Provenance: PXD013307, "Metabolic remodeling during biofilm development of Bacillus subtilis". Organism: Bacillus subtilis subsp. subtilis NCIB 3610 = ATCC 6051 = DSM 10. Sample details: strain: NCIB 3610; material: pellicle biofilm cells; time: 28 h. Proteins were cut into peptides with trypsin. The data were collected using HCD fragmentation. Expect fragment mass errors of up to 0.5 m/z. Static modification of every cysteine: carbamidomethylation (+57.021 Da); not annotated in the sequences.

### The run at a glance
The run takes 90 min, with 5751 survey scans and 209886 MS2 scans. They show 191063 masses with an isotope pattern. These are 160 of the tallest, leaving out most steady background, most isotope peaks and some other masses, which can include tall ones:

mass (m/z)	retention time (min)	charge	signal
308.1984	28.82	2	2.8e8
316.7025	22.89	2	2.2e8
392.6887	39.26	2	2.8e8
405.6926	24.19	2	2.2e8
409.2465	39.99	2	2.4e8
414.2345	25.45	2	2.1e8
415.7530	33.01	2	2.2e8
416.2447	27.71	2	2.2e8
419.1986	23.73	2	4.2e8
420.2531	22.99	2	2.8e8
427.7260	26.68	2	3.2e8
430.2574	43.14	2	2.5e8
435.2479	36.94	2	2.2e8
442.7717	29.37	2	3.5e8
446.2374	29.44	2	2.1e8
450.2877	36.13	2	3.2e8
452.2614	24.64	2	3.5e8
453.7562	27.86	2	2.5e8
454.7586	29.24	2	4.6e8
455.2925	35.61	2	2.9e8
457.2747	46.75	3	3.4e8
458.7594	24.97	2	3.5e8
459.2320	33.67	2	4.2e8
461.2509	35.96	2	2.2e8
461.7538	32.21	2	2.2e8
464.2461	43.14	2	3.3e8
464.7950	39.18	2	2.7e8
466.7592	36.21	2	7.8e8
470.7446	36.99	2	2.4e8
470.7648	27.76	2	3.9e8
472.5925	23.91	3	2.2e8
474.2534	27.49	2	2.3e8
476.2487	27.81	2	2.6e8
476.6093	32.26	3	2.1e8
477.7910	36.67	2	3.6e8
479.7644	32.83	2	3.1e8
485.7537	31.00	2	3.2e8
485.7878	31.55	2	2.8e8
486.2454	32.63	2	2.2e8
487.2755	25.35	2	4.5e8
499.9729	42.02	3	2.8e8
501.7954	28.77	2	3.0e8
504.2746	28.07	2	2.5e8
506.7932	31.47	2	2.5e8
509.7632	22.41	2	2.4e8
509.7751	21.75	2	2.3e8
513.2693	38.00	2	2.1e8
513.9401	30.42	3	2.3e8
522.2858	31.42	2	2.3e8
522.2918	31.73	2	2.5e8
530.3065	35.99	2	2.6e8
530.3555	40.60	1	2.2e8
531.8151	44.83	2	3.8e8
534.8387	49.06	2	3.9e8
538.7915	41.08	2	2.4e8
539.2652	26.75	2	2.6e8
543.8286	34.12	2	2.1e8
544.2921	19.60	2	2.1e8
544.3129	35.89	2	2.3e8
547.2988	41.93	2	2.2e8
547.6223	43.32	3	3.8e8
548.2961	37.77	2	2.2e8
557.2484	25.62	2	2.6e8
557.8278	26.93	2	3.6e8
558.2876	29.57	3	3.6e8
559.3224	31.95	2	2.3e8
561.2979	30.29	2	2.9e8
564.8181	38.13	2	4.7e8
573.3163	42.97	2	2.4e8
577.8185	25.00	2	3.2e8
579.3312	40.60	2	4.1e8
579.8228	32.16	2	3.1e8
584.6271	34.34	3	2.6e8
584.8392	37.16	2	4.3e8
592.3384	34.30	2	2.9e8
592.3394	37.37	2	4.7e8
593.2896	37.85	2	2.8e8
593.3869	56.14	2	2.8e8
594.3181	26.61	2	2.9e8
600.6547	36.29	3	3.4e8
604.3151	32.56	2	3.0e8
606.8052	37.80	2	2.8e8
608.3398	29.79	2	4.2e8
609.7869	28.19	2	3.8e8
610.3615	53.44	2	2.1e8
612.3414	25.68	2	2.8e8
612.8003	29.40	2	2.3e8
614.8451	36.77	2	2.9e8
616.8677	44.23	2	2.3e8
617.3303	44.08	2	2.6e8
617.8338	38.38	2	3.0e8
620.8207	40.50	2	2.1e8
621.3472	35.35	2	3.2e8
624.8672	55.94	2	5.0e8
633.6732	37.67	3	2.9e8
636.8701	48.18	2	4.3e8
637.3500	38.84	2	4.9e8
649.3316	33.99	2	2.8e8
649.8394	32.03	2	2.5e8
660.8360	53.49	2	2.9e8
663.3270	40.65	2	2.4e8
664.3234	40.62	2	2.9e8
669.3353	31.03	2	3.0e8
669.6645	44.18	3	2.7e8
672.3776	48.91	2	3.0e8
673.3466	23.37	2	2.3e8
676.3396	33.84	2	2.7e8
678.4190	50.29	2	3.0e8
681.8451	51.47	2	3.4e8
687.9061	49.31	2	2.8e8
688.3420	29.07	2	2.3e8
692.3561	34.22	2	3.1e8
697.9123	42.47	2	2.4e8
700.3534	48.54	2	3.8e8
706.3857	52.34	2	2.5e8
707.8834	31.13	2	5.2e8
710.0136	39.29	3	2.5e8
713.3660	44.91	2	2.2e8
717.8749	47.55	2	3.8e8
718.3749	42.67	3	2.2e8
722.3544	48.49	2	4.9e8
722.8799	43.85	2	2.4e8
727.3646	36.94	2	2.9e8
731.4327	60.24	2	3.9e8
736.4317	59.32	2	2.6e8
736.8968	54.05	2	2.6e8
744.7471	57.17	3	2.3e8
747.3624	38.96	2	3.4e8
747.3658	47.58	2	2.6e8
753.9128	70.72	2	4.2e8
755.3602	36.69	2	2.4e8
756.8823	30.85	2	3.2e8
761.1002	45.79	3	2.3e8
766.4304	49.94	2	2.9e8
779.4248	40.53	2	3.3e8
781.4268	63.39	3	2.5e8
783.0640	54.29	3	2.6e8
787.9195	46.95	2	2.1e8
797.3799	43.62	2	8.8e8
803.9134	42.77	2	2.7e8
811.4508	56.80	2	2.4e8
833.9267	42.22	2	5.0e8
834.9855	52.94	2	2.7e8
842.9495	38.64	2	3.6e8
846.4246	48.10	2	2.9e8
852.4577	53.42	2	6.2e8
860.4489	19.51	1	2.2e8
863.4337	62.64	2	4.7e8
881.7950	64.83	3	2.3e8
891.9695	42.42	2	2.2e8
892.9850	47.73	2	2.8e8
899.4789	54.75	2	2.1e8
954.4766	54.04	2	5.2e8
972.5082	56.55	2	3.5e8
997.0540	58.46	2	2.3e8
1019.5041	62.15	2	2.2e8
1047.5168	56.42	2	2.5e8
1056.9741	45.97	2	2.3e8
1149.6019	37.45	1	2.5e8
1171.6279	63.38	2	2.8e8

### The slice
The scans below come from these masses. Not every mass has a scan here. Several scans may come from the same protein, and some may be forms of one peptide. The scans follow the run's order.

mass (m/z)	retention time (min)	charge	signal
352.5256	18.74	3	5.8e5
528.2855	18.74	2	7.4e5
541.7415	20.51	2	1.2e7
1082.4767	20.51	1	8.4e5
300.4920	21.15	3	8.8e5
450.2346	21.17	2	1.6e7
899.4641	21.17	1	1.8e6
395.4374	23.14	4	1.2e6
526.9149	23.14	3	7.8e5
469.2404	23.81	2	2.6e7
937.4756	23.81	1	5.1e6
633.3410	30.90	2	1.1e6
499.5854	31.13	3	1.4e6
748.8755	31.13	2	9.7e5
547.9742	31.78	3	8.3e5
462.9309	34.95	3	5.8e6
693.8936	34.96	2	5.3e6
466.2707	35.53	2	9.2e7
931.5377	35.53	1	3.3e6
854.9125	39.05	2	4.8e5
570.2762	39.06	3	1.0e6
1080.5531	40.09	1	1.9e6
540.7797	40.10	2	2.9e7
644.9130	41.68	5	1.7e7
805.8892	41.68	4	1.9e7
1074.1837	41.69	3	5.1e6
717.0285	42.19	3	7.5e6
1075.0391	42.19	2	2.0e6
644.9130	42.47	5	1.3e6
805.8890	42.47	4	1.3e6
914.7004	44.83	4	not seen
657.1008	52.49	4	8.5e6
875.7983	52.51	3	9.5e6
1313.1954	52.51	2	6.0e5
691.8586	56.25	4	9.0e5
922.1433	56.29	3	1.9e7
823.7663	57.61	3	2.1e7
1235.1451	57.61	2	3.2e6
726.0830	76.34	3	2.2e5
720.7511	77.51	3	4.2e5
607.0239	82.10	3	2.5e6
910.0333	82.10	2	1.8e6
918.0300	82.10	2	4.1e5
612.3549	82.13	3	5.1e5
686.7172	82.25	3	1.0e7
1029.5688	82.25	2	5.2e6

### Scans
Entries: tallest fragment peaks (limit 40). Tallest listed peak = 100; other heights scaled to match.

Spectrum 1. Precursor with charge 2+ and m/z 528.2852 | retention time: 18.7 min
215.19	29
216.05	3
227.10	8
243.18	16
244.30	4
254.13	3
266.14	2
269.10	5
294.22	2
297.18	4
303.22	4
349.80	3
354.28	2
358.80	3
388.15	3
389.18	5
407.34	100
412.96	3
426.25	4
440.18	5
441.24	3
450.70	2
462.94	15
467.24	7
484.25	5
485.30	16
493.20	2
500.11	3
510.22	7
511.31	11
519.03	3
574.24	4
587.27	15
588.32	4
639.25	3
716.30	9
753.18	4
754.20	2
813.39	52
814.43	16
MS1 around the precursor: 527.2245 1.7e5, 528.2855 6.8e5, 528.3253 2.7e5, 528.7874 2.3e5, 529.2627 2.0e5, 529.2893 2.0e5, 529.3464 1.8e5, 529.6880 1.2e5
Candidate peptides: {"IEPEFHKR": "near certain, 99%"}
Assigned peaks:
- 407.34: y6(2+)
- 813.39: y6
- 215.19: a2
- 814.43: y6 M+1
- 243.18: b2
- 462.94: y7-H2O(2+)
- 587.27: y4
- 716.30: y5
- 440.18: y3
- 303.22: y2
- 294.22: y4(2+)

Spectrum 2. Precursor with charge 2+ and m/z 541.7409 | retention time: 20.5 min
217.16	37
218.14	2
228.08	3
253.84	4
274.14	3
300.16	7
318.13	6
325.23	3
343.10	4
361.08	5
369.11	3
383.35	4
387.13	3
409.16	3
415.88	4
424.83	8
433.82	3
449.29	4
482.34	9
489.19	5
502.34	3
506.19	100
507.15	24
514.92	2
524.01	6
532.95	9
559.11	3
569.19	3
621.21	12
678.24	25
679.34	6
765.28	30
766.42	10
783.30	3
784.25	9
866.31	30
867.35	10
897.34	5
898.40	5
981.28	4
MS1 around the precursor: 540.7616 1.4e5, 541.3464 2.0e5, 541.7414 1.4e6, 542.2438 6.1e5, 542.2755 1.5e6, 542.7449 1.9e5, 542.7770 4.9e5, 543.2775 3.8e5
Candidate peptides: {"TDTSGDPSFR": "near certain, 99%"}
Assigned peaks:
- 506.19: y4
- 217.16: b2
- 765.28: y7
- 866.31: y8
- 678.24: y6
- 507.15: y4 M+1
- 621.21: y5
- 766.42: y7 M+1
- 867.35: y8 M+1
- 532.95: parent-H2O(2+)
- 482.34: y9-H2O(2+)
- 424.83: y8-H2O(2+)
- 300.16: b3-H2O
- 679.34: y6 M+1
- 318.13: b3
- 489.19: y4-NH3
- 383.35: y7(2+)
- 981.28: y9
- 387.13: b4-H2O
- 433.82: y8(2+)
- 559.11: b6-H2O
- 409.16: y3

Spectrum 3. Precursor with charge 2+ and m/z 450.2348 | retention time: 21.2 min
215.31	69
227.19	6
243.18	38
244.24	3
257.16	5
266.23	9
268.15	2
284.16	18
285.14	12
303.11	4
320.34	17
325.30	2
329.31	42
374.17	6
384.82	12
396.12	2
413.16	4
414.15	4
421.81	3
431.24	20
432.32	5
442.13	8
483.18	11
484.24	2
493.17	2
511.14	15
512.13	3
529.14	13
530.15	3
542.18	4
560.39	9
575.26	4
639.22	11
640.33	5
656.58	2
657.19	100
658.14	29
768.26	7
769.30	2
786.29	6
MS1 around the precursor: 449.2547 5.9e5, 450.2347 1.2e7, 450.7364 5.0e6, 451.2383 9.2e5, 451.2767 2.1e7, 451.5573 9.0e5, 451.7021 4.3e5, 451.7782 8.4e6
Relative to scan 1, the neutral mass is about 156.10 Da lighter. Recurring here: that scan's b2. Shifted by that mass, divided by the ion's charge: scan 1's y3 to 284.16 (y2 here), y4 to 431.24 (y3 here), y5 to 560.39 (y4 here), y6 to 657.19 (y5 here), y6(2+) to 329.31 (y5(2+) here).
Candidate peptides: {"IEPEFHK": "near certain, 99%"}
Assigned peaks:
- 657.19: y5
- 215.31: a2
- 329.31: y5(2+)
- 243.18: b2
- 658.14: y5 M+1
- 431.24: y3
- 284.16: y2
- 320.34: y5-H2O(2+)
- 384.82: y6-H2O(2+)
- 639.22: y5-H2O
- 560.39: y4
- 266.23: y2-H2O
- 768.26: y6-H2O
- 786.29: y6
- 432.32: y3 M+1
- 542.18: y4-H2O
- 413.16: y3-H2O

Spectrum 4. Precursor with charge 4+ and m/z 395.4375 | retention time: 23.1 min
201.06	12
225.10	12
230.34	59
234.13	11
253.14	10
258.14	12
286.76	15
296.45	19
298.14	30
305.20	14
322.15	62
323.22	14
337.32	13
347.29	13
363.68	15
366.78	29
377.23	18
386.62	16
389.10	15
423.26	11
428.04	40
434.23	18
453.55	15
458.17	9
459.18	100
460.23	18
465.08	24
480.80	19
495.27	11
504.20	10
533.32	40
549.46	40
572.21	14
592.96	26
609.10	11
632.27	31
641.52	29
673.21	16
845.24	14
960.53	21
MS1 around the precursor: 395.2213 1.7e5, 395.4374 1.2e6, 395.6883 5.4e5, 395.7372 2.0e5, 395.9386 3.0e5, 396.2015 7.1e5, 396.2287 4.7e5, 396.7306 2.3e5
Candidate peptides: {"PAEPSHDGDTIHFR": "near certain, 99%"}
Assigned peaks:
- 459.18: y3
- 322.15: y2
- 230.34: y3(2+)
- 549.46: y9(2+)
- 428.04: y11(3+)
- 632.27: y11-H2O(2+)
- 298.14: b3
- 366.78: y9(3+)
- 641.52: y11(2+)
- 592.96: y10(2+)
- 960.53: y8
- 480.80: y8(2+)
- 377.23: b4-H2O
- 460.23: y3 M+1
- 673.21: y5
- 453.55: b9(2+)
- 286.76: y4(2+)
- 845.24: y7
- 572.21: y4
- 305.20: y2-NH3
- 337.32: y5(2+)
- 423.26: y7(2+)
- 495.27: b10-H2O(2+)
- 504.20: b10(2+)

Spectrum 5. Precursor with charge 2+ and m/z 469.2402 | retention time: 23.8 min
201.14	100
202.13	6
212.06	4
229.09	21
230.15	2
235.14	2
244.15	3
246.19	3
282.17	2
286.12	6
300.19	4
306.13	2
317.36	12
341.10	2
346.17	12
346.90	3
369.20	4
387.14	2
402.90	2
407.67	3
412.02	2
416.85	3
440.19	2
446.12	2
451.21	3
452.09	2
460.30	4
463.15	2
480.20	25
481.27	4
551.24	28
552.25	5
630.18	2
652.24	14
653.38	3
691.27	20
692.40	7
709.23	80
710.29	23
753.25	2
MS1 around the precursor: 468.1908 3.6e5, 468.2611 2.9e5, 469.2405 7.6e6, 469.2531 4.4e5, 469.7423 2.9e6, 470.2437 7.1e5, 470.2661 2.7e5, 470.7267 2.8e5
Candidate peptides: {"DLGTAYAAR": "near certain, 99%"}
Assigned peaks:
- 201.14: a2
- 709.23: y7
- 551.24: y5
- 480.20: y4
- 710.29: y7 M+1
- 229.09: b2
- 691.27: y7-H2O
- 652.24: y6
- 317.36: y3
- 346.17: y7-H2O(2+)
- 286.12: b3
- 552.25: y5 M+1
- 300.19: y3-NH3
- 481.27: y4 M+1
- 369.20: b4-H2O
- 246.19: y2
- 653.38: y6 M+1
- 387.14: b4
- 463.15: y4-NH3
- 440.19: b5-H2O

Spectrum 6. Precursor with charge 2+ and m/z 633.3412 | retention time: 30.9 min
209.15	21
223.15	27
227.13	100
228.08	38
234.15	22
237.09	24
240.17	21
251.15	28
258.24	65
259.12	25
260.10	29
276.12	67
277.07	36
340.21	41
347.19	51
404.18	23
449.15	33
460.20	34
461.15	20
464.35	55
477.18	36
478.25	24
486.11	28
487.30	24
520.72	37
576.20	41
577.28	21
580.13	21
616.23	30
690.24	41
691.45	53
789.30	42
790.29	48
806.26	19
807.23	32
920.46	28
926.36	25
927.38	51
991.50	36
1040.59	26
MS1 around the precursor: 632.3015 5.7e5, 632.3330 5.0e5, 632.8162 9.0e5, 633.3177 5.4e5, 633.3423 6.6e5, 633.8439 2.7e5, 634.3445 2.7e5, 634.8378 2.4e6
Candidate peptides: {"PELHVTEIAEK": "near certain, 99%"}
Assigned peaks:
- 227.13: b2
- 276.12: y2
- 347.19: y3
- 789.30: y7
- 576.20: b5
- 690.24: y6
- 340.21: b3
- 520.72: y9(2+)
- 477.18: b4
- 460.20: y4
- 926.36: y8
- 577.28: b5 M+1
- 209.15: b2-H2O
- 806.26: b7

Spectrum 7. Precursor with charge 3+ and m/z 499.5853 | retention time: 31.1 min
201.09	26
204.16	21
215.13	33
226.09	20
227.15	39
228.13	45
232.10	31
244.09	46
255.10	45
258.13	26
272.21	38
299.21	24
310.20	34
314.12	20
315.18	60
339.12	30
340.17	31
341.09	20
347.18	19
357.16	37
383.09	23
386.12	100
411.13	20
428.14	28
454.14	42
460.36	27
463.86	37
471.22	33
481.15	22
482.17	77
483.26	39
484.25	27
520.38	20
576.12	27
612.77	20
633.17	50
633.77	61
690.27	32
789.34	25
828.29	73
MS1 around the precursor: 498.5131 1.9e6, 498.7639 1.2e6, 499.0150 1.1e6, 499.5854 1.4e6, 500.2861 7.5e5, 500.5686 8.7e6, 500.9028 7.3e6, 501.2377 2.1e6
Compared with scan 6, the neutral mass is about 231.07 Da heavier. The peaks in common include that scan's y3, y4, y6 and y9(2+).
Candidate peptides: {"ACPELHVTEIAEK": "near certain, 99%"}
Assigned peaks:
- 633.77: y11(2+)
- 463.86: y8(2+)
- 690.27: y6
- 232.10: b2
- 460.36: y4
- 576.12: b10(2+) or y10-H2O(2+)
- 258.13: y2-H2O
- 789.34: y7 or b7-H2O
- 204.16: a2
- 520.38: y9(2+)
- 347.18: y3

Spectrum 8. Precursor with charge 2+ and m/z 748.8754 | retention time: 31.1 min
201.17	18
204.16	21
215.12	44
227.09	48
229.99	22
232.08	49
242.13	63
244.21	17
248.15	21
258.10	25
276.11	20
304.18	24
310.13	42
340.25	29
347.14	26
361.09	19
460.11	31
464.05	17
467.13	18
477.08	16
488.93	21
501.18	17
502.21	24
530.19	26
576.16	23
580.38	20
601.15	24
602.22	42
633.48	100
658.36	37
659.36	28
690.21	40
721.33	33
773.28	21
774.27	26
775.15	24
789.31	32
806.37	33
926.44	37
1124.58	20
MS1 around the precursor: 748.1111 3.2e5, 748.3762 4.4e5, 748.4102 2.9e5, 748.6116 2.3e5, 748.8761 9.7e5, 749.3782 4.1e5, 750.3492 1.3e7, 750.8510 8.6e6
Same neutral mass as scan 7, in a different charge state and at about the same time. The peaks in common include that scan's b2, y3, y4, y6, y8(2+) and y11(2+).
Candidate peptides: {"ACPELHVTEIAEK": "near certain, 99%"}
Assigned peaks:
- 633.48: y11(2+)
- 232.08: b2
- 690.21: y6
- 926.44: y8
- 789.31: y7
- 460.11: y4
- 347.14: y3
- 258.10: y2-H2O
- 204.16: a2
- 276.11: y2
- 464.05: y8(2+)

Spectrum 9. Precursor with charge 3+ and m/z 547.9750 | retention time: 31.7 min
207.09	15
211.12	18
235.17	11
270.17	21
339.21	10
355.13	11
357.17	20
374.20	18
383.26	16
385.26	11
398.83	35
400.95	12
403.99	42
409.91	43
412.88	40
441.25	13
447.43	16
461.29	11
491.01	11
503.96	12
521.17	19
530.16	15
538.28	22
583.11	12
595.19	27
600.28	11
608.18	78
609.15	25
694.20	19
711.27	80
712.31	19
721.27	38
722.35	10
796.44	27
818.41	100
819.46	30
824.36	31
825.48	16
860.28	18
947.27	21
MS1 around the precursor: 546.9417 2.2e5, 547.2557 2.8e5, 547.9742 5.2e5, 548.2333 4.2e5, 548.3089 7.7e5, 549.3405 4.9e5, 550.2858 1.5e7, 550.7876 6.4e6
Candidate peptides: {"AERPEKIPLSFAQR": "near certain, 99%"}
Assigned peaks:
- 818.41: y7
- 711.27: b6
- 608.18: y5
- 409.91: y7(2+)
- 412.88: b7(2+)
- 721.27: y6
- 824.36: b7
- 819.46: y7 M+1
- 595.19: y10(2+)
- 609.15: y5 M+1
- 357.17: b3
- 694.20: b6-NH3
- 712.31: b6 M+1
- 521.17: y4
- 374.20: y3
- 825.48: b7 M+1
- 447.43: b12(3+)
- 530.16: y9(2+)
- 583.11: b5
- 461.29: b8(2+)
- 722.35: y6 M+1

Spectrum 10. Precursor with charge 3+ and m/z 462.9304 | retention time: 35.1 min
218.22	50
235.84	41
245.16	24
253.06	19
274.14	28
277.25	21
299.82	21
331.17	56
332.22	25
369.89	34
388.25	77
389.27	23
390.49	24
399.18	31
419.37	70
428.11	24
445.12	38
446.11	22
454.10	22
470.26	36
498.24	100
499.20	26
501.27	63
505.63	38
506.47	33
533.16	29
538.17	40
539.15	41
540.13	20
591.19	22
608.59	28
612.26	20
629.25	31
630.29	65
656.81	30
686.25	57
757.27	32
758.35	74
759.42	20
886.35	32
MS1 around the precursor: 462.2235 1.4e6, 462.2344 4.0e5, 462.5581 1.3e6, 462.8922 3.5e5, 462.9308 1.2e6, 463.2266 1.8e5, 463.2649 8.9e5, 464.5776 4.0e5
Candidate peptides: {"IREVMGAELGIAK": "near certain, 99%"}
Assigned peaks:
- 498.24: b4
- 388.25: y4
- 758.35: y8
- 630.29: y6
- 501.27: y5
- 686.25: b6
- 331.17: y3
- 218.22: y2
- 445.12: y9(2+)
- 886.35: b8
- 757.27: b7
- 399.18: b3
- 629.25: b5
- 499.20: b4 M+1
- 389.27: y4 M+1
- 759.42: y8 M+1
- 253.06: b2-NH3

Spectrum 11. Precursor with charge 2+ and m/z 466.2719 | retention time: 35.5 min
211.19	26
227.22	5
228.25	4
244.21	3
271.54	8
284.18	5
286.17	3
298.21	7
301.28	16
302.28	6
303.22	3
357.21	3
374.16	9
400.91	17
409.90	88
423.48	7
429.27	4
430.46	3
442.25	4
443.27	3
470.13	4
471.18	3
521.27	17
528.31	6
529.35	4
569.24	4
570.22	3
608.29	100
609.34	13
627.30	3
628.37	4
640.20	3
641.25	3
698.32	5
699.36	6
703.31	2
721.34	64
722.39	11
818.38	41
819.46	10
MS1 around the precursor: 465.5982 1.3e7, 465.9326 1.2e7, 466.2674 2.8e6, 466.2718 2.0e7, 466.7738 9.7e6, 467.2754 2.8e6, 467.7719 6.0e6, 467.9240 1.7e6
Compared with scan 9, the neutral mass is about 710.37 Da lighter. The peaks in common include that scan's y3, y4, y5, y6, y7 and y7(2+).
Candidate peptides: {"IPLSFAQR": "near certain, 99%"}
Assigned peaks:
- 608.29: y5
- 409.90: y7(2+)
- 721.34: y6
- 818.38: y7
- 211.19: b2
- 521.27: y4
- 400.91: y7-H2O(2+)
- 609.34: y5 M+1
- 722.39: y6 M+1
- 819.46: y7 M+1
- 374.16: y3
- 286.17: y2-NH3
- 357.21: y3-NH3
- 703.31: y6-H2O

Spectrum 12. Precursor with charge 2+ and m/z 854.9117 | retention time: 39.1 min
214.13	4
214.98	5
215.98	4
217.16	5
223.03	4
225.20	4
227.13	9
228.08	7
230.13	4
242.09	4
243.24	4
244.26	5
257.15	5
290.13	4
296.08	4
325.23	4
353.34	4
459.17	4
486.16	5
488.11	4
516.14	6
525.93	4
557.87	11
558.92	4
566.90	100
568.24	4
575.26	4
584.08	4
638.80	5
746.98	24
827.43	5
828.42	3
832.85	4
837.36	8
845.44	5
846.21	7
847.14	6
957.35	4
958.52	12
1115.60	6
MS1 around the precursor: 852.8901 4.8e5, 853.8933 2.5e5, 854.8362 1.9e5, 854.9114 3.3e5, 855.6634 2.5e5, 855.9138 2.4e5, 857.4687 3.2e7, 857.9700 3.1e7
Candidate peptides: {"TDTSGDPSFRELLDR": "very likely, 90%"}
Assigned peaks:
- 566.90: y9(2+)
- 746.98: y13(2+)
- 557.87: y9-H2O(2+)
- 1115.60: y9-NH3
- 516.14: y4
- 217.16: b2

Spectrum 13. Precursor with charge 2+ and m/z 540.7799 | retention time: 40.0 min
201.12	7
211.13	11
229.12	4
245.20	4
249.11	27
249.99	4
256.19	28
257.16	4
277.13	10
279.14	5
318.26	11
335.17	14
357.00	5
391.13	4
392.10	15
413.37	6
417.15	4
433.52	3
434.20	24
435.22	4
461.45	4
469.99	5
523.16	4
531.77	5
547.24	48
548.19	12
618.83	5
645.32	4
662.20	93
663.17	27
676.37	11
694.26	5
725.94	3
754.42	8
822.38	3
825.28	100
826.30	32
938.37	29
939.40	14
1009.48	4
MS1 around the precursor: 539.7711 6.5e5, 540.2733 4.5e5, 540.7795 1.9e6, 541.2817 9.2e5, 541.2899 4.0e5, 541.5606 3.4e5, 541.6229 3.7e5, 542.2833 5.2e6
Candidate peptides: {"AALYDLVCR": "near certain, 99%"}
Assigned peaks:
- 825.28: y6
- 662.20: y5
- 547.24: y4
- 826.30: y6 M+1
- 938.37: y7
- 256.19: b3
- 663.17: y5 M+1
- 434.20: y3
- 335.17: y2
- 939.40: y7 M+1
- 548.19: y4 M+1
- 413.37: y6(2+)
- 531.77: parent-H2O(2+)
- 435.22: y3 M+1
- 391.13: a4
- 1009.48: y8
- 417.15: y3-NH3
- 645.32: y5-NH3

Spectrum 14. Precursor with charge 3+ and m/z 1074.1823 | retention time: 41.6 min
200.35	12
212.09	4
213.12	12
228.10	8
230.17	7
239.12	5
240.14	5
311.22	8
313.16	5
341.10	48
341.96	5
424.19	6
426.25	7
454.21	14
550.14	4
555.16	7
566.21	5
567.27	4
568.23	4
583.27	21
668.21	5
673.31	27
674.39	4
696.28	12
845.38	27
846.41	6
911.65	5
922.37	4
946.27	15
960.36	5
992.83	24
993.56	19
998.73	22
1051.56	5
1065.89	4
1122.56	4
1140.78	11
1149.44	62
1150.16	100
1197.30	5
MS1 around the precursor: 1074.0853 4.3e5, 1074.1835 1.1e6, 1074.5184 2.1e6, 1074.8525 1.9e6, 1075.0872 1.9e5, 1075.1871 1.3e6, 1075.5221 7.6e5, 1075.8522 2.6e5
Compared with scan 4, this peptide measures about 1641.80 Da heavier. Recurring here: scan 4's y3(2+), y5, y7 and y8.
Candidate peptides: {"NLPDQLELPTDYSRPAEPSHDGDTIHFR": "very likely, 90%"}
Assigned peaks:
- 1149.44: y20(2+)
- 341.10: b6(2+)
- 845.38: y7
- 673.31: y5
- 998.73: y26(3+)
- 1140.78: y20-H2O(2+)
- 228.10: b2
- 230.17: y3(2+)
- 846.41: y7 M+1
- 911.65: y16(2+)
- 960.36: y8
- 550.14: b5-H2O
- 568.23: b5
- 674.39: y5 M+1

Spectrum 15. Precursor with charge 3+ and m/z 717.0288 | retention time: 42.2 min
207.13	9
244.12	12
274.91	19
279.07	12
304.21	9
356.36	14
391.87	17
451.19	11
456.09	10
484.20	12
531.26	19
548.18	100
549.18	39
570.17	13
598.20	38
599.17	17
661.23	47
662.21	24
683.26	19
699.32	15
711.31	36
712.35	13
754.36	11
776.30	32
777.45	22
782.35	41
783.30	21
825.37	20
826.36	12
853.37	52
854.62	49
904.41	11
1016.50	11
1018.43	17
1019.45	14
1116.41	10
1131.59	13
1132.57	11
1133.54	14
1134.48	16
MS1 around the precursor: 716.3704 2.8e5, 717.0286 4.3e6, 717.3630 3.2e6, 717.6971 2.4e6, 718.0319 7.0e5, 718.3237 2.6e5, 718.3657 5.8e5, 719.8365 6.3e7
Candidate peptides: {"VREVNLAAYDNQDLPFER": "near certain, 99%"}
Assigned peaks:
- 548.18: y4
- 853.37: b8
- 661.23: y5
- 782.35: b7
- 549.18: y4 M+1
- 598.20: b5
- 711.31: b6
- 776.30: y6
- 662.21: y5 M+1
- 783.30: b7 M+1
- 825.37: a8
- 531.26: y4-NH3
- 1018.43: y8
- 599.17: b5 M+1
- 391.87: b7(2+)
- 1133.54: y9
- 1019.45: y8 M+1
- 356.36: b6(2+)
- 1131.59: b10
- 712.35: b6 M+1
- 484.20: b4
- 1016.50: b9
- 754.36: a7
- 451.19: y3
- 904.41: y7
- 1132.57: b10 M+1
- 1116.41: y9-NH3
- 304.21: y2

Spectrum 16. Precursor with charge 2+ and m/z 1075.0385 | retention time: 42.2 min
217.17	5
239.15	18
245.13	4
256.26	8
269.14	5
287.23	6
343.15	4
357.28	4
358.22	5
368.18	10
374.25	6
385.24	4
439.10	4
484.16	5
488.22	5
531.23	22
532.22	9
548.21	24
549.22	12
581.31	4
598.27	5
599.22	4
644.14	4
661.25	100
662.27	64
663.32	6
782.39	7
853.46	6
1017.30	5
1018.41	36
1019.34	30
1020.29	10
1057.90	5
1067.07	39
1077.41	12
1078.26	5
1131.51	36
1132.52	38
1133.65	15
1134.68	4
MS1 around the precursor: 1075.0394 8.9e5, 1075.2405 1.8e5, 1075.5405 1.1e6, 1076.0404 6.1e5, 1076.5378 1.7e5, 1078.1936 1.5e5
The same neutral mass as scan 15, at another charge and at about the same time. Recurring here: scan 15's b4, b5, b7, b8, b10, y4, y5 and y8.
Candidate peptides: {"VREVNLAAYDNQDLPFER": "near certain, 99%"}
Assigned peaks:
- 661.25: y5
- 1131.51: b10
- 1018.41: y8
- 548.21: y4
- 531.23: y4-NH3
- 239.15: b2-NH3
- 549.22: y4 M+1
- 368.18: b3-NH3
- 532.22: y4-NH3 M+1
- 256.26: b2
- 782.39: b7
- 287.23: y2-NH3
- 853.46: b8
- 598.27: b5
- 484.16: b4
- 357.28: a3
- 385.24: b3
- 581.31: b5-NH3

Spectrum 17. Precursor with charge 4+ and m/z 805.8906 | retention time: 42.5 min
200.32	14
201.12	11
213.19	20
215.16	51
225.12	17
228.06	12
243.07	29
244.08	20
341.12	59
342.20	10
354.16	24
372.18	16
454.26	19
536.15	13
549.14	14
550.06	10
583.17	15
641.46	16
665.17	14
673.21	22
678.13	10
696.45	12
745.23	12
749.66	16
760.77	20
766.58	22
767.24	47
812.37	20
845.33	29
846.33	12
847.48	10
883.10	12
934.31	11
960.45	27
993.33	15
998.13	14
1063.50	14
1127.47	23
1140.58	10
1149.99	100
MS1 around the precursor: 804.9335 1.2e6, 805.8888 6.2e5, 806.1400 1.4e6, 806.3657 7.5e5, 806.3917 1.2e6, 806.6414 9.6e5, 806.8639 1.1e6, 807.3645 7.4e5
The same neutral mass as scan 14, at another charge. The peaks in common include scan 14's b2, b6(2+), y5, y7 and y8.
Candidate peptides: {"NLPDQLELPTDYSRPAEPSHDGDTIHFR": "very likely, 90%"}
Assigned peaks:
- 1149.99: y20(2+)
- 341.12: b6(2+)
- 845.33: y7
- 960.45: y8
- 673.21: y5
- 641.46: y11(2+)
- 993.33: y17(2+)
- 228.06: b2
- 846.33: y7 M+1
- 1140.58: y20-H2O(2+)

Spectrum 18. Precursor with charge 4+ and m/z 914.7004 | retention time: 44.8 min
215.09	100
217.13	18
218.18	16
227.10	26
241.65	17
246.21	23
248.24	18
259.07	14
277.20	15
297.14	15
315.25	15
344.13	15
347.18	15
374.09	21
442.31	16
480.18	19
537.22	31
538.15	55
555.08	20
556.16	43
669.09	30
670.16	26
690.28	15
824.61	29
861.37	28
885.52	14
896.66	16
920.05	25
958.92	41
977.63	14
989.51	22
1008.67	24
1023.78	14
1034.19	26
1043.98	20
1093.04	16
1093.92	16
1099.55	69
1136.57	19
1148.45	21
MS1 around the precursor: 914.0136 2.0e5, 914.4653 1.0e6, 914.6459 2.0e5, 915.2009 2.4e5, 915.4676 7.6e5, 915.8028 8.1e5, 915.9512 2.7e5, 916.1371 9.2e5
Candidate peptides: {"TIFPESQGTSYQHILDADRACPELHVTEIAEK": "toss-up, 60%"}
Assigned peaks:
- 215.09: b2
- 1034.19: y18(2+)
- 920.05: y16(2+)
- 442.31: y4-H2O
- 690.28: y6
- 347.18: y3
- 344.13: b3-H2O
- 259.07: y2-NH3
- 977.63: y17(2+)
- 1023.78: y27(3+)

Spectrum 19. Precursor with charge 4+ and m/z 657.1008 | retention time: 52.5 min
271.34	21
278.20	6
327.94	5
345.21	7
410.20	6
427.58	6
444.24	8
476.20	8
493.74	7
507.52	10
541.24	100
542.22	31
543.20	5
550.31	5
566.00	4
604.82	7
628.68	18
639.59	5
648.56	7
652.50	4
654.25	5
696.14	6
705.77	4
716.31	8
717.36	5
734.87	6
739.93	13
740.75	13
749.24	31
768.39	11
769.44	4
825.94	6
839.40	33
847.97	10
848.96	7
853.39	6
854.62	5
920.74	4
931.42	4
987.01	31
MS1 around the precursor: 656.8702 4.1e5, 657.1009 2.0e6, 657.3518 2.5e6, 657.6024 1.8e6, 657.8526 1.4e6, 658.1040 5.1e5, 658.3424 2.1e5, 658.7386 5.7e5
Candidate peptides: {"RLWFLHCLEGPSPTYNIPVAVR": "near certain, 99%"}
Assigned peaks:
- 541.24: y5
- 839.40: b14-H2O(2+) or b14-NH3(2+)
- 542.22: y5 M+1
- 749.24: b12(2+)
- 271.34: y5(2+)
- 628.68: b9(2+)
- 739.93: b12-H2O(2+)
- 768.39: y7
- 507.52: b7(2+)
- 847.97: b14(2+)
- 716.31: b5
- 444.24: y4
- 345.21: y3
- 853.39: b6
- 654.25: y6
- 717.36: b5 M+1
- 931.42: y8
- 769.44: y7 M+1

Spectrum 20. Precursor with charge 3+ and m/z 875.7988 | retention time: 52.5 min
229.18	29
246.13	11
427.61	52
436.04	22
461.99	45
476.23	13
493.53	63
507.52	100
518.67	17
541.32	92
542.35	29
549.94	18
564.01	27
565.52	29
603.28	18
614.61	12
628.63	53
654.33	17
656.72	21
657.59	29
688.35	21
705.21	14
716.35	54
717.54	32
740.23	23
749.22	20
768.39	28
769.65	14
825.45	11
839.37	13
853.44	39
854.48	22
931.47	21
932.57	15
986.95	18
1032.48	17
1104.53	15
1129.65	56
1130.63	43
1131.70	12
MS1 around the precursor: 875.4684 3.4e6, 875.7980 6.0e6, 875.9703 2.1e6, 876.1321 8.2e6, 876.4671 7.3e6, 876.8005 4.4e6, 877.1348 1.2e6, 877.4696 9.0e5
The same neutral mass as scan 19, at another charge and at about the same time. The peaks in common include that scan's b6, b7(2+), b9(2+), b12(2+), y5, y6, y7 and y8.
Candidate peptides: {"RLWFLHCLEGPSPTYNIPVAVR": "near certain, 99%"}
Assigned peaks:
- 507.52: b7(2+)
- 541.32: y5
- 1129.65: y10
- 716.35: b5
- 628.63: b9(2+)
- 427.61: b6(2+)
- 1130.63: y10 M+1
- 853.44: b6
- 717.54: b5 M+1
- 542.35: y5 M+1
- 657.59: y12(2+)
- 768.39: y7
- 564.01: b8(2+)
- 854.48: b6 M+1
- 931.47: y8
- 688.35: a5
- 656.72: b10(2+)
- 749.22: b12(2+)
- 986.95: b16(2+)
- 603.28: b4
- 1032.48: y9
- 654.33: y6
- 932.57: y8 M+1
- 705.21: b11(2+)
- 839.37: b14-NH3(2+) or b14-H2O(2+)
- 825.45: a6

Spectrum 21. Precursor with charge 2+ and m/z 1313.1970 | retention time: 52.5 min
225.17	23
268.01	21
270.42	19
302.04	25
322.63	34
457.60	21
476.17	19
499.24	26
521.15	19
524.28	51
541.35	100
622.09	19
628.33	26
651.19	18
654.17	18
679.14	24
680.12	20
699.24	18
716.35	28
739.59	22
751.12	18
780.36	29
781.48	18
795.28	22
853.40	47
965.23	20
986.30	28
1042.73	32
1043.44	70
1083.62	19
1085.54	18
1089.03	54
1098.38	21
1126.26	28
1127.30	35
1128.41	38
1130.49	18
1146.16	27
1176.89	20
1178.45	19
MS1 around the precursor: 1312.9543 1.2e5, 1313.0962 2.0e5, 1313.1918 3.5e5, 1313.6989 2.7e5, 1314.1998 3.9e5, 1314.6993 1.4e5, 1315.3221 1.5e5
The same neutral mass as scan 20, at another charge and at about the same time. Recurring here: scan 20's b5, b6, y5 and y6.
Candidate peptides: {"RLWFLHCLEGPSPTYNIPVAVR": "very likely, 90%"}
Assigned peaks:
- 541.35: y5
- 1043.44: b17(2+)
- 524.28: y5-NH3
- 853.40: b6
- 716.35: b5
- 1178.45: y20(2+)
- 699.24: b5-NH3
- 654.17: y6
- 1085.54: y19(2+)

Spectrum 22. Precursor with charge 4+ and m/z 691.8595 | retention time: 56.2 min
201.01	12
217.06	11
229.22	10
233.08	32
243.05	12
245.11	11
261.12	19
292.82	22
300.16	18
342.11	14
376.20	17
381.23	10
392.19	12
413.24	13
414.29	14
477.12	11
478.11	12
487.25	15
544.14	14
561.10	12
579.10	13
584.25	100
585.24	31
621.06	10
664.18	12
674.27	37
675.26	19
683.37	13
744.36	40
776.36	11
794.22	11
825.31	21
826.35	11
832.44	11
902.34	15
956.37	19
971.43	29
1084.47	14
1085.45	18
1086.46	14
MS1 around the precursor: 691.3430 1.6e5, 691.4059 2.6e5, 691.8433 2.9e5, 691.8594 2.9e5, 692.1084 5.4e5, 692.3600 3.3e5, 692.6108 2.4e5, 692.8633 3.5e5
Candidate peptides: {"LFDEPTVAGLAAHLDLAQSACPALQR": "very likely, 90%"}
Assigned peaks:
- 584.25: y5
- 744.36: y6
- 233.08: a2
- 585.24: y5 M+1
- 292.82: y5(2+)
- 261.12: b2
- 376.20: b3
- 487.25: y4
- 902.34: y8
- 1084.47: y10-NH3
- 832.44: b16(2+)
- 776.36: b15(2+)

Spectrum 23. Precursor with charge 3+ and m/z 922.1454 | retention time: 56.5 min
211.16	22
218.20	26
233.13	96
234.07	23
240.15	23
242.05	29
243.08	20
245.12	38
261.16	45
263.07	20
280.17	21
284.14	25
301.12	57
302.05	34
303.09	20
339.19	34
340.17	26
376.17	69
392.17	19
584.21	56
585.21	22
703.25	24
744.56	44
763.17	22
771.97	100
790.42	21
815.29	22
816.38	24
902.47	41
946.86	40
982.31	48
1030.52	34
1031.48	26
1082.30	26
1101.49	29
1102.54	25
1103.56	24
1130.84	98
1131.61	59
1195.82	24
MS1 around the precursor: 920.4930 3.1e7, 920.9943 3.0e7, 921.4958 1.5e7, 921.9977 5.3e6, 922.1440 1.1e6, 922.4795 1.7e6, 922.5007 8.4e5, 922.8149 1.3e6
The same neutral mass as scan 22, in a different charge state and at about the same time. Shared peaks include scan 22's b2, b3, y5, y6 and y8.
Candidate peptides: {"LFDEPTVAGLAAHLDLAQSACPALQR": "near certain, 99%"}
Assigned peaks:
- 1130.84: y22(2+)
- 233.13: a2
- 376.17: b3
- 584.21: y5
- 982.31: y19(2+)
- 261.16: b2
- 744.56: y6
- 902.47: y8
- 946.86: y18(2+)
- 1030.52: y9
- 1101.49: y10
- 1082.30: y21(2+) or b21-H2O(2+)
- 1102.54: y10 M+1
- 703.25: b6
- 585.21: y5 M+1
- 815.29: y7
- 790.42: y14(2+)

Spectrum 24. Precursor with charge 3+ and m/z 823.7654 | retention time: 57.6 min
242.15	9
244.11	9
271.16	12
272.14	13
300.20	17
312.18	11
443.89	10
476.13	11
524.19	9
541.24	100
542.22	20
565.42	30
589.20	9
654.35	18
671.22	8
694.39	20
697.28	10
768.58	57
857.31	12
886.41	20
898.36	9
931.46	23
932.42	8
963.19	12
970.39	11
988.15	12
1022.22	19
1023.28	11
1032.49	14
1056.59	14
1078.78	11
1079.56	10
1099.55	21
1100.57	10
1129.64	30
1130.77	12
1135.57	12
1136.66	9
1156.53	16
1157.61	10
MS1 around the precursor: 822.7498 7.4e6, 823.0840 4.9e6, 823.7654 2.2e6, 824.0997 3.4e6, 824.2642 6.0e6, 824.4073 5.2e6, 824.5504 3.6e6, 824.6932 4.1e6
Against scan 19, this peptide measures about 156.10 Da lighter. Shared peaks include scan 19's y5, y5(2+), y6, y7 and y8. Shifted by that mass, divided by the ion's charge: scan 19's b6 to 697.28 (b5 here), b12(2+) to 671.22 (b11(2+) here).
Candidate peptides: {"LWFLHCLEGPSPTYNIPVAVR": "near certain, 99%"}
Assigned peaks:
- 541.24: y5
- 768.58: y7
- 565.42: y10(2+)
- 1129.64: y10
- 931.46: y8
- 1099.55: b8
- 654.35: y6
- 300.20: b2
- 1156.53: b9
- 1032.49: y9
- 272.14: a2
- 857.31: b6
- 1130.77: y10 M+1
- 271.16: y5(2+)
- 970.39: b7
- 1157.61: b9 M+1
- 1100.57: b8 M+1
- 697.28: b5
- 524.19: y5-NH3
- 671.22: b11(2+)
- 932.42: y8 M+1

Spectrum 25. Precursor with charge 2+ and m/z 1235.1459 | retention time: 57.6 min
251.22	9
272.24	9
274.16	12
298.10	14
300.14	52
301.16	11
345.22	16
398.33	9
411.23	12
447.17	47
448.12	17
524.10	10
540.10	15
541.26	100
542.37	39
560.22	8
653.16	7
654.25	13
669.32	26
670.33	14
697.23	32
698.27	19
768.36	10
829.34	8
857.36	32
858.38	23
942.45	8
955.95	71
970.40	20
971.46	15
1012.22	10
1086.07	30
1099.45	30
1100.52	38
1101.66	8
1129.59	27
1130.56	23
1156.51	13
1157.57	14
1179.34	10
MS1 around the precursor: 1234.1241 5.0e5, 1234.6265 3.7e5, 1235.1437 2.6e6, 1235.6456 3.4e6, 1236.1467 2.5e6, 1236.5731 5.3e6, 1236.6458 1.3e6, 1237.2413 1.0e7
Same neutral mass as scan 24, at another charge and at about the same time. The peaks in common include scan 24's b6, b7, b8, b9, y5, y6, y7 and y10.
Candidate peptides: {"LWFLHCLEGPSPTYNIPVAVR": "near certain, 99%"}
Assigned peaks:
- 541.26: y5
- 955.95: y17(2+) or b16-H2O(2+)
- 300.14: b2
- 447.17: b3
- 542.37: y5 M+1
- 697.23: b5
- 857.36: b6
- 1099.45: b8
- 1129.59: y10
- 669.32: a5
- 1130.56: y10 M+1
- 970.40: b7
- 698.27: b5 M+1
- 448.12: b3 M+1
- 345.22: y3
- 971.46: b7 M+1
- 1156.51: b9
- 654.25: y6
- 274.16: y2
- 768.36: y7
- 1012.22: y18(2+)
- 272.24: a2
- 829.34: a6
- 942.45: a7
- 560.22: b4

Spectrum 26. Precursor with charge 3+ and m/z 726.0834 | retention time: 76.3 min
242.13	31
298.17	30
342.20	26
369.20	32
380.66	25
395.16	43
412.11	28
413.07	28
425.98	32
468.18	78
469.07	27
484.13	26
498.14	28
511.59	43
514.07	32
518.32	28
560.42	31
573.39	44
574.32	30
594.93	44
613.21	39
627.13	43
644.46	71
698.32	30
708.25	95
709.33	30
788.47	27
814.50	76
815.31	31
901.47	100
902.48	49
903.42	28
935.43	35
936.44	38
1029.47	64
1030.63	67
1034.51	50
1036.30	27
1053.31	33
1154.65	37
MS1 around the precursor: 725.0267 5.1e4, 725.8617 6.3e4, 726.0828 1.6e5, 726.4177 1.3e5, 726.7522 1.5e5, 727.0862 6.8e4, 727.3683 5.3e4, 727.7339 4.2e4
Candidate peptides: {"ANRVSLFM(+15.99)VLQSGLAALLTR": "near certain, 99%"}
Assigned peaks:
- 901.47: y9
- 468.18: b8(2+)
- 814.50: y8
- 644.46: y6
- 1029.47: y10
- 1034.51: b9
- 902.48: y9 M+1
- 573.39: y5
- 395.16: b7(2+)
- 935.43: b8
- 1053.31: y19(2+)
- 815.31: y8 M+1
- 788.47: b7
- 342.20: b3

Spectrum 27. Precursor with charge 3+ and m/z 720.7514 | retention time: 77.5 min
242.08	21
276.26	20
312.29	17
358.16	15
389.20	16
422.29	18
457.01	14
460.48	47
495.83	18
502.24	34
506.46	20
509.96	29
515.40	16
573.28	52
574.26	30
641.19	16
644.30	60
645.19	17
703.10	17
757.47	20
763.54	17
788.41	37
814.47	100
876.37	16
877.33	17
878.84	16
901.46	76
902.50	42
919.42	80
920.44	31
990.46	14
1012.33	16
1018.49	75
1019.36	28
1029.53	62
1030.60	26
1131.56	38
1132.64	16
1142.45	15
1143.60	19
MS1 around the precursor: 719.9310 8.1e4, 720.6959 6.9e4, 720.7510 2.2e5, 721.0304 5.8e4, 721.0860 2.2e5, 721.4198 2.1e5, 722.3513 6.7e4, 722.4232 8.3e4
Relative to scan 26, this peptide measures about 16.00 Da lighter. Shared peaks include that scan's b7, y5, y6, y8, y9 and y10. Shifted by that mass, divided by the ion's charge: scan 26's b8 to 919.42, b8(2+) to 460.48, b9 to 1018.49.
Candidate peptides: {"ANRVSLFMVLQSGLAALLTR": "near certain, 99%"}
Assigned peaks:
- 814.47: y8
- 919.42: b8
- 901.46: y9
- 1018.49: b9
- 1029.53: y10
- 644.30: y6
- 573.28: y5
- 460.48: b8(2+)
- 902.50: y9 M+1
- 1131.56: b10
- 788.41: b7
- 502.24: y4
- 920.44: b8 M+1
- 509.96: b9(2+)
- 1019.36: b9 M+1
- 1030.60: y10 M+1
- 757.47: y7
- 645.19: y6 M+1
- 877.33: b17-H2O(2+)
- 1132.64: b10 M+1
- 389.20: y3
- 515.40: y10(2+)
- 641.19: b6
- 990.46: a9

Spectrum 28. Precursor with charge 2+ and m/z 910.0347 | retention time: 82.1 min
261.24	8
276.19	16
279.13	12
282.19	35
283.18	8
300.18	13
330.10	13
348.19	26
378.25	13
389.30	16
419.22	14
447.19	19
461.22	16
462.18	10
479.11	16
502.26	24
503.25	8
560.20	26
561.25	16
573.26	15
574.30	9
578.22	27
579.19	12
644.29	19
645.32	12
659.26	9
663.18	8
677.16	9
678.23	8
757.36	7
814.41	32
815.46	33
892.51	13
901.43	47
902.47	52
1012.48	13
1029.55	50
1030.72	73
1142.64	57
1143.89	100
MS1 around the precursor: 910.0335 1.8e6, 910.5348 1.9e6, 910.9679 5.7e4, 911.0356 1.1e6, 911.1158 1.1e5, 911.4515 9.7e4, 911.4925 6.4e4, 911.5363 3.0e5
Compared with scan 27, this peptide measures about 341.18 Da lighter. Shared peaks include scan 27's y3, y4, y5, y6, y7, y8, y9 and y10. Shifted by that mass: that scan's b6 to 300.18 (b3 here), b7 to 447.19 (b4 here), b8 to 578.22 (b5 here), b9 to 677.16 (b6 here).
Candidate peptides: {"VSLFMVLQSGLAALLTR": "near certain, 99%"}
Assigned peaks:
- 1142.64: y11
- 1029.55: y10
- 901.43: y9
- 282.19: b3-H2O
- 814.41: y8
- 578.22: b5
- 560.20: b5-H2O
- 502.26: y4
- 644.29: y6
- 447.19: b4
- 389.30: y3
- 276.19: y2
- 573.26: y5
- 419.22: a4
- 1012.48: y10-NH3
- 300.18: b3
- 579.19: b5 M+1
- 659.26: b6-H2O
- 677.16: b6
- 503.25: y4 M+1
- 757.36: y7

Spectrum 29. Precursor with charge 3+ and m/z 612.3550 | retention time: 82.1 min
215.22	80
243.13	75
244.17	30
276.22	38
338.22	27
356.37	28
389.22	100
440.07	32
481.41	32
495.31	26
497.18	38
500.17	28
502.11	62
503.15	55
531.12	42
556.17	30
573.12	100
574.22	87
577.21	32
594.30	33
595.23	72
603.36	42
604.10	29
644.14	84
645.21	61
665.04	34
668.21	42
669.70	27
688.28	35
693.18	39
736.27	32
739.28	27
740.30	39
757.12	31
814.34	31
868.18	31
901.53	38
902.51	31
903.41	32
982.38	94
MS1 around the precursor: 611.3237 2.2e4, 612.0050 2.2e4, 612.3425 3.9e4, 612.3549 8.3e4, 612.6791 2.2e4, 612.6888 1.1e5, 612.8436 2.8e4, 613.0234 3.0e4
Compared with scan 28, this peptide measures about 15.99 Da heavier. Recurring here: scan 28's y2, y3, y4, y5, y6, y8 and y9. Moved by the same mass: scan 28's b5 to 594.30, b6 to 693.18.
Candidate peptides: {"VSLFM(+15.99)VLQSGLAALLTR": "near certain, 99%"}
Assigned peaks:
- 389.22: y3
- 573.12: y5
- 644.14: y6
- 502.11: y4
- 693.18: b6
- 276.22: y2
- 901.53: y9
- 594.30: b5
- 814.34: y8
- 739.28: y7-H2O

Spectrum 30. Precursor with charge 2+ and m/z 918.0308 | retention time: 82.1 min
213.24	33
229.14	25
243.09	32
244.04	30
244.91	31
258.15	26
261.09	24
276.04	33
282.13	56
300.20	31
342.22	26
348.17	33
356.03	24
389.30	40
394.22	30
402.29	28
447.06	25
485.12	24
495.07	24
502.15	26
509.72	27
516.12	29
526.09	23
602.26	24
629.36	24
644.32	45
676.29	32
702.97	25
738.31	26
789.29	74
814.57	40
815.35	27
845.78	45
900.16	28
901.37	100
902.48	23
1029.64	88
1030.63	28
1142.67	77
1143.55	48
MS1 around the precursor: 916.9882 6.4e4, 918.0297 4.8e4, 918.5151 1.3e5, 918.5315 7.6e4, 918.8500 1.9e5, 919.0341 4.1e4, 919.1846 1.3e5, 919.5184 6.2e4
The same neutral mass as scan 29, in a different charge state and at about the same time. Shared peaks include scan 29's y2, y3, y4, y6, y8 and y9.
Candidate peptides: {"VSLFM(+15.99)VLQSGLAALLTR": "near certain, 99%"}
Assigned peaks:
- 901.37: y9
- 1029.64: y10
- 1142.67: y11
- 282.13: b3-H2O
- 1143.55: y11 M+1
- 644.32: y6
- 814.57: y8
- 389.30: y3
- 276.04: y2
- 300.20: b3
- 1030.63: y10 M+1
- 502.15: y4
- 258.15: y2-H2O
- 447.06: b4
- 902.48: y9 M+1

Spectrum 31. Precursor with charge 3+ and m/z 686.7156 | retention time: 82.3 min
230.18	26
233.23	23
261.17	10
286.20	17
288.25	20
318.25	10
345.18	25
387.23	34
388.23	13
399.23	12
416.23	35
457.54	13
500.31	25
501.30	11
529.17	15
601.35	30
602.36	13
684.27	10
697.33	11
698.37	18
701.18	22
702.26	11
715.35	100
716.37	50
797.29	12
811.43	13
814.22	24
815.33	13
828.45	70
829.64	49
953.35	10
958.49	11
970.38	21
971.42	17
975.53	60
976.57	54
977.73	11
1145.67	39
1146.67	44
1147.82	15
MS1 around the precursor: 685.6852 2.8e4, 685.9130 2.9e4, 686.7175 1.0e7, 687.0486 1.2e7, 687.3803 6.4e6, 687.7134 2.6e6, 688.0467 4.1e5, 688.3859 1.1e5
Candidate peptides: {"NDDALGDLVGLFINTLVLR": "near certain, 99%"}
Assigned peaks:
- 715.35: y6
- 828.45: y7
- 975.53: y8
- 716.37: y6 M+1
- 1145.67: y10
- 416.23: b4
- 387.23: y3
- 601.35: y5
- 230.18: b2
- 345.18: b3
- 500.31: y4
- 814.22: b8
- 701.18: b7
- 970.38: b10
- 288.25: y2
- 698.37: y6-NH3
- 971.42: b10 M+1
- 529.17: b5
- 457.54: b9(2+)
- 815.33: b8 M+1
- 811.43: y7-NH3
- 602.36: y5 M+1
- 797.29: b8-NH3
- 702.26: b7 M+1
- 501.30: y4 M+1
- 697.33: y6-H2O
- 958.49: y8-NH3
- 684.27: b7-NH3
- 953.35: b10-NH3

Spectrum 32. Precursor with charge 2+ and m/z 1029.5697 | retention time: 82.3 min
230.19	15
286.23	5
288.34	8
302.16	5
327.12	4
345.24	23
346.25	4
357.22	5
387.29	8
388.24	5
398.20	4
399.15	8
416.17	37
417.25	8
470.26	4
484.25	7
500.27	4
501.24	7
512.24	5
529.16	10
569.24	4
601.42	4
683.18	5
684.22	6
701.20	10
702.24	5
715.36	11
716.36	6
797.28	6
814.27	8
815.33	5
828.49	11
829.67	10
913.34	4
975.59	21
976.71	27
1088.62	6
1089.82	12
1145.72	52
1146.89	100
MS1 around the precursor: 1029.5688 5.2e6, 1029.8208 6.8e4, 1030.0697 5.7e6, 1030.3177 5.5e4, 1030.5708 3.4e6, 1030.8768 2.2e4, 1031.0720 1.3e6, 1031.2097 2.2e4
Same neutral mass as scan 31, at another charge and at about the same time. Shared peaks include that scan's y2, y3, y4, y5, y6, y7, y8 and y10.
Candidate peptides: {"NDDALGDLVGLFINTLVLR": "near certain, 99%"}
Assigned peaks:
- 1145.72: y10
- 416.17: b4
- 345.24: b3
- 975.59: y8
- 230.19: b2
- 715.36: y6
- 828.49: y7
- 701.20: b7
- 529.16: b5
- 814.27: b8
- 288.34: y2
- 387.29: y3
- 417.25: b4 M+1
- 399.15: b4-NH3
- 501.24: a5
- 716.36: y6 M+1
- 797.28: b8-NH3
- 684.22: b7-NH3
- 1088.62: y9
- 683.18: b7-H2O
- 702.24: b7 M+1
- 815.33: b8 M+1
- 512.24: b5-NH3
- 327.12: b3-H2O
- 569.24: b6-NH3
- 601.42: y5
- 500.27: y4
- 398.20: b4-H2O
- 913.34: b9

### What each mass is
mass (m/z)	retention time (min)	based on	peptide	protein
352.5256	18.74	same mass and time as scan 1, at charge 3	IEPEFHKR	dhbF
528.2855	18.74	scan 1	IEPEFHKR	dhbF
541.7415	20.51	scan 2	TDTSGDPSFR	dhbF
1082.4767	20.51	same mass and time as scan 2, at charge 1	TDTSGDPSFR	dhbF
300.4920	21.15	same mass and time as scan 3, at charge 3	IEPEFHK	dhbF
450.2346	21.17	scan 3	IEPEFHK	dhbF
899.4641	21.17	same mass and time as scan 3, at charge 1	IEPEFHK	dhbF
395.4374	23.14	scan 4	PAEPSHDGDTIHFR	dhbF
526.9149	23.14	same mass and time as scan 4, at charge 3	PAEPSHDGDTIHFR	dhbF
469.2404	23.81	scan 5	DLGTAYAAR	dhbF
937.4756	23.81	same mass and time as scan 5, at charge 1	DLGTAYAAR	dhbF
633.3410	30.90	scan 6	PELHVTEIAEK	dhbF
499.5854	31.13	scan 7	ACPELHVTEIAEK	dhbF
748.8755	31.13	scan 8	ACPELHVTEIAEK	dhbF
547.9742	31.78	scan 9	AERPEKIPLSFAQR	dhbF
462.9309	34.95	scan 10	IREVMGAELGIAK	dhbF
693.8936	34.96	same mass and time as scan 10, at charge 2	IREVMGAELGIAK	dhbF
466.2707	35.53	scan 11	IPLSFAQR	dhbF
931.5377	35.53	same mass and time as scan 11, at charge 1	IPLSFAQR	dhbF
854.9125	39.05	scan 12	TDTSGDPSFRELLDR	dhbF
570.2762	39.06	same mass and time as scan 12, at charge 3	TDTSGDPSFRELLDR	dhbF
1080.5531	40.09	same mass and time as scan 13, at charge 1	AALYDLVCR	dhbF
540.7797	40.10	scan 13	AALYDLVCR	dhbF
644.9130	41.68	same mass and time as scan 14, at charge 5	NLPDQLELPTDYSRPAEPSHDGDTIHFR	dhbF
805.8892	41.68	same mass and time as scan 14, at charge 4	NLPDQLELPTDYSRPAEPSHDGDTIHFR	dhbF
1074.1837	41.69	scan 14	NLPDQLELPTDYSRPAEPSHDGDTIHFR	dhbF
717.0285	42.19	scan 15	VREVNLAAYDNQDLPFER	dhbF
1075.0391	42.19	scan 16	VREVNLAAYDNQDLPFER	dhbF
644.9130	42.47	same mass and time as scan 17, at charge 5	NLPDQLELPTDYSRPAEPSHDGDTIHFR	dhbF
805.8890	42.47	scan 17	NLPDQLELPTDYSRPAEPSHDGDTIHFR	dhbF
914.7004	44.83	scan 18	TIFPESQGTSYQHILDADRACPELHVTEIAEK (uncertain)	dhbF, if the peptide is right
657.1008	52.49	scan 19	RLWFLHCLEGPSPTYNIPVAVR	dhbF
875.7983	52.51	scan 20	RLWFLHCLEGPSPTYNIPVAVR	dhbF
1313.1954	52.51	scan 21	RLWFLHCLEGPSPTYNIPVAVR	dhbF
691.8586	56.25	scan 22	LFDEPTVAGLAAHLDLAQSACPALQR	dhbF
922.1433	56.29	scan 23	LFDEPTVAGLAAHLDLAQSACPALQR	dhbF
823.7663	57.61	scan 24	LWFLHCLEGPSPTYNIPVAVR	dhbF
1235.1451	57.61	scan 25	LWFLHCLEGPSPTYNIPVAVR	dhbF
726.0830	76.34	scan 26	ANRVSLFM(+15.99)VLQSGLAALLTR	dhbF
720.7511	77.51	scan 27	ANRVSLFMVLQSGLAALLTR	dhbF
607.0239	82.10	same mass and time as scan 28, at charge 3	VSLFMVLQSGLAALLTR	dhbF
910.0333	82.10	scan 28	VSLFMVLQSGLAALLTR	dhbF
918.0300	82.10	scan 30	VSLFM(+15.99)VLQSGLAALLTR	dhbF
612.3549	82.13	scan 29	VSLFM(+15.99)VLQSGLAALLTR	dhbF
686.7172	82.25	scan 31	NDDALGDLVGLFINTLVLR	dhbF
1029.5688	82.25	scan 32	NDDALGDLVGLFINTLVLR	dhbF

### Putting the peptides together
- Scans 1, 2, 3, 4, 5, 6, 7, 8, 9, 10, 11, 12, 13, 14, 15, 16, 17, 19, 20, 21, 22, 23, 24, 25, 26, 27, 28, 29, 30, 31 and 32: 20 peptides of Dimodular nonribosomal peptide synthase (dhbF, P45745). These scans cover residues 1006-1080, 1092-1100, 1125-1137, 1193-1201, 1250-1285, 1292-1311 and 1328-1379 of its 2378 residues. Scan 18 may belong here too.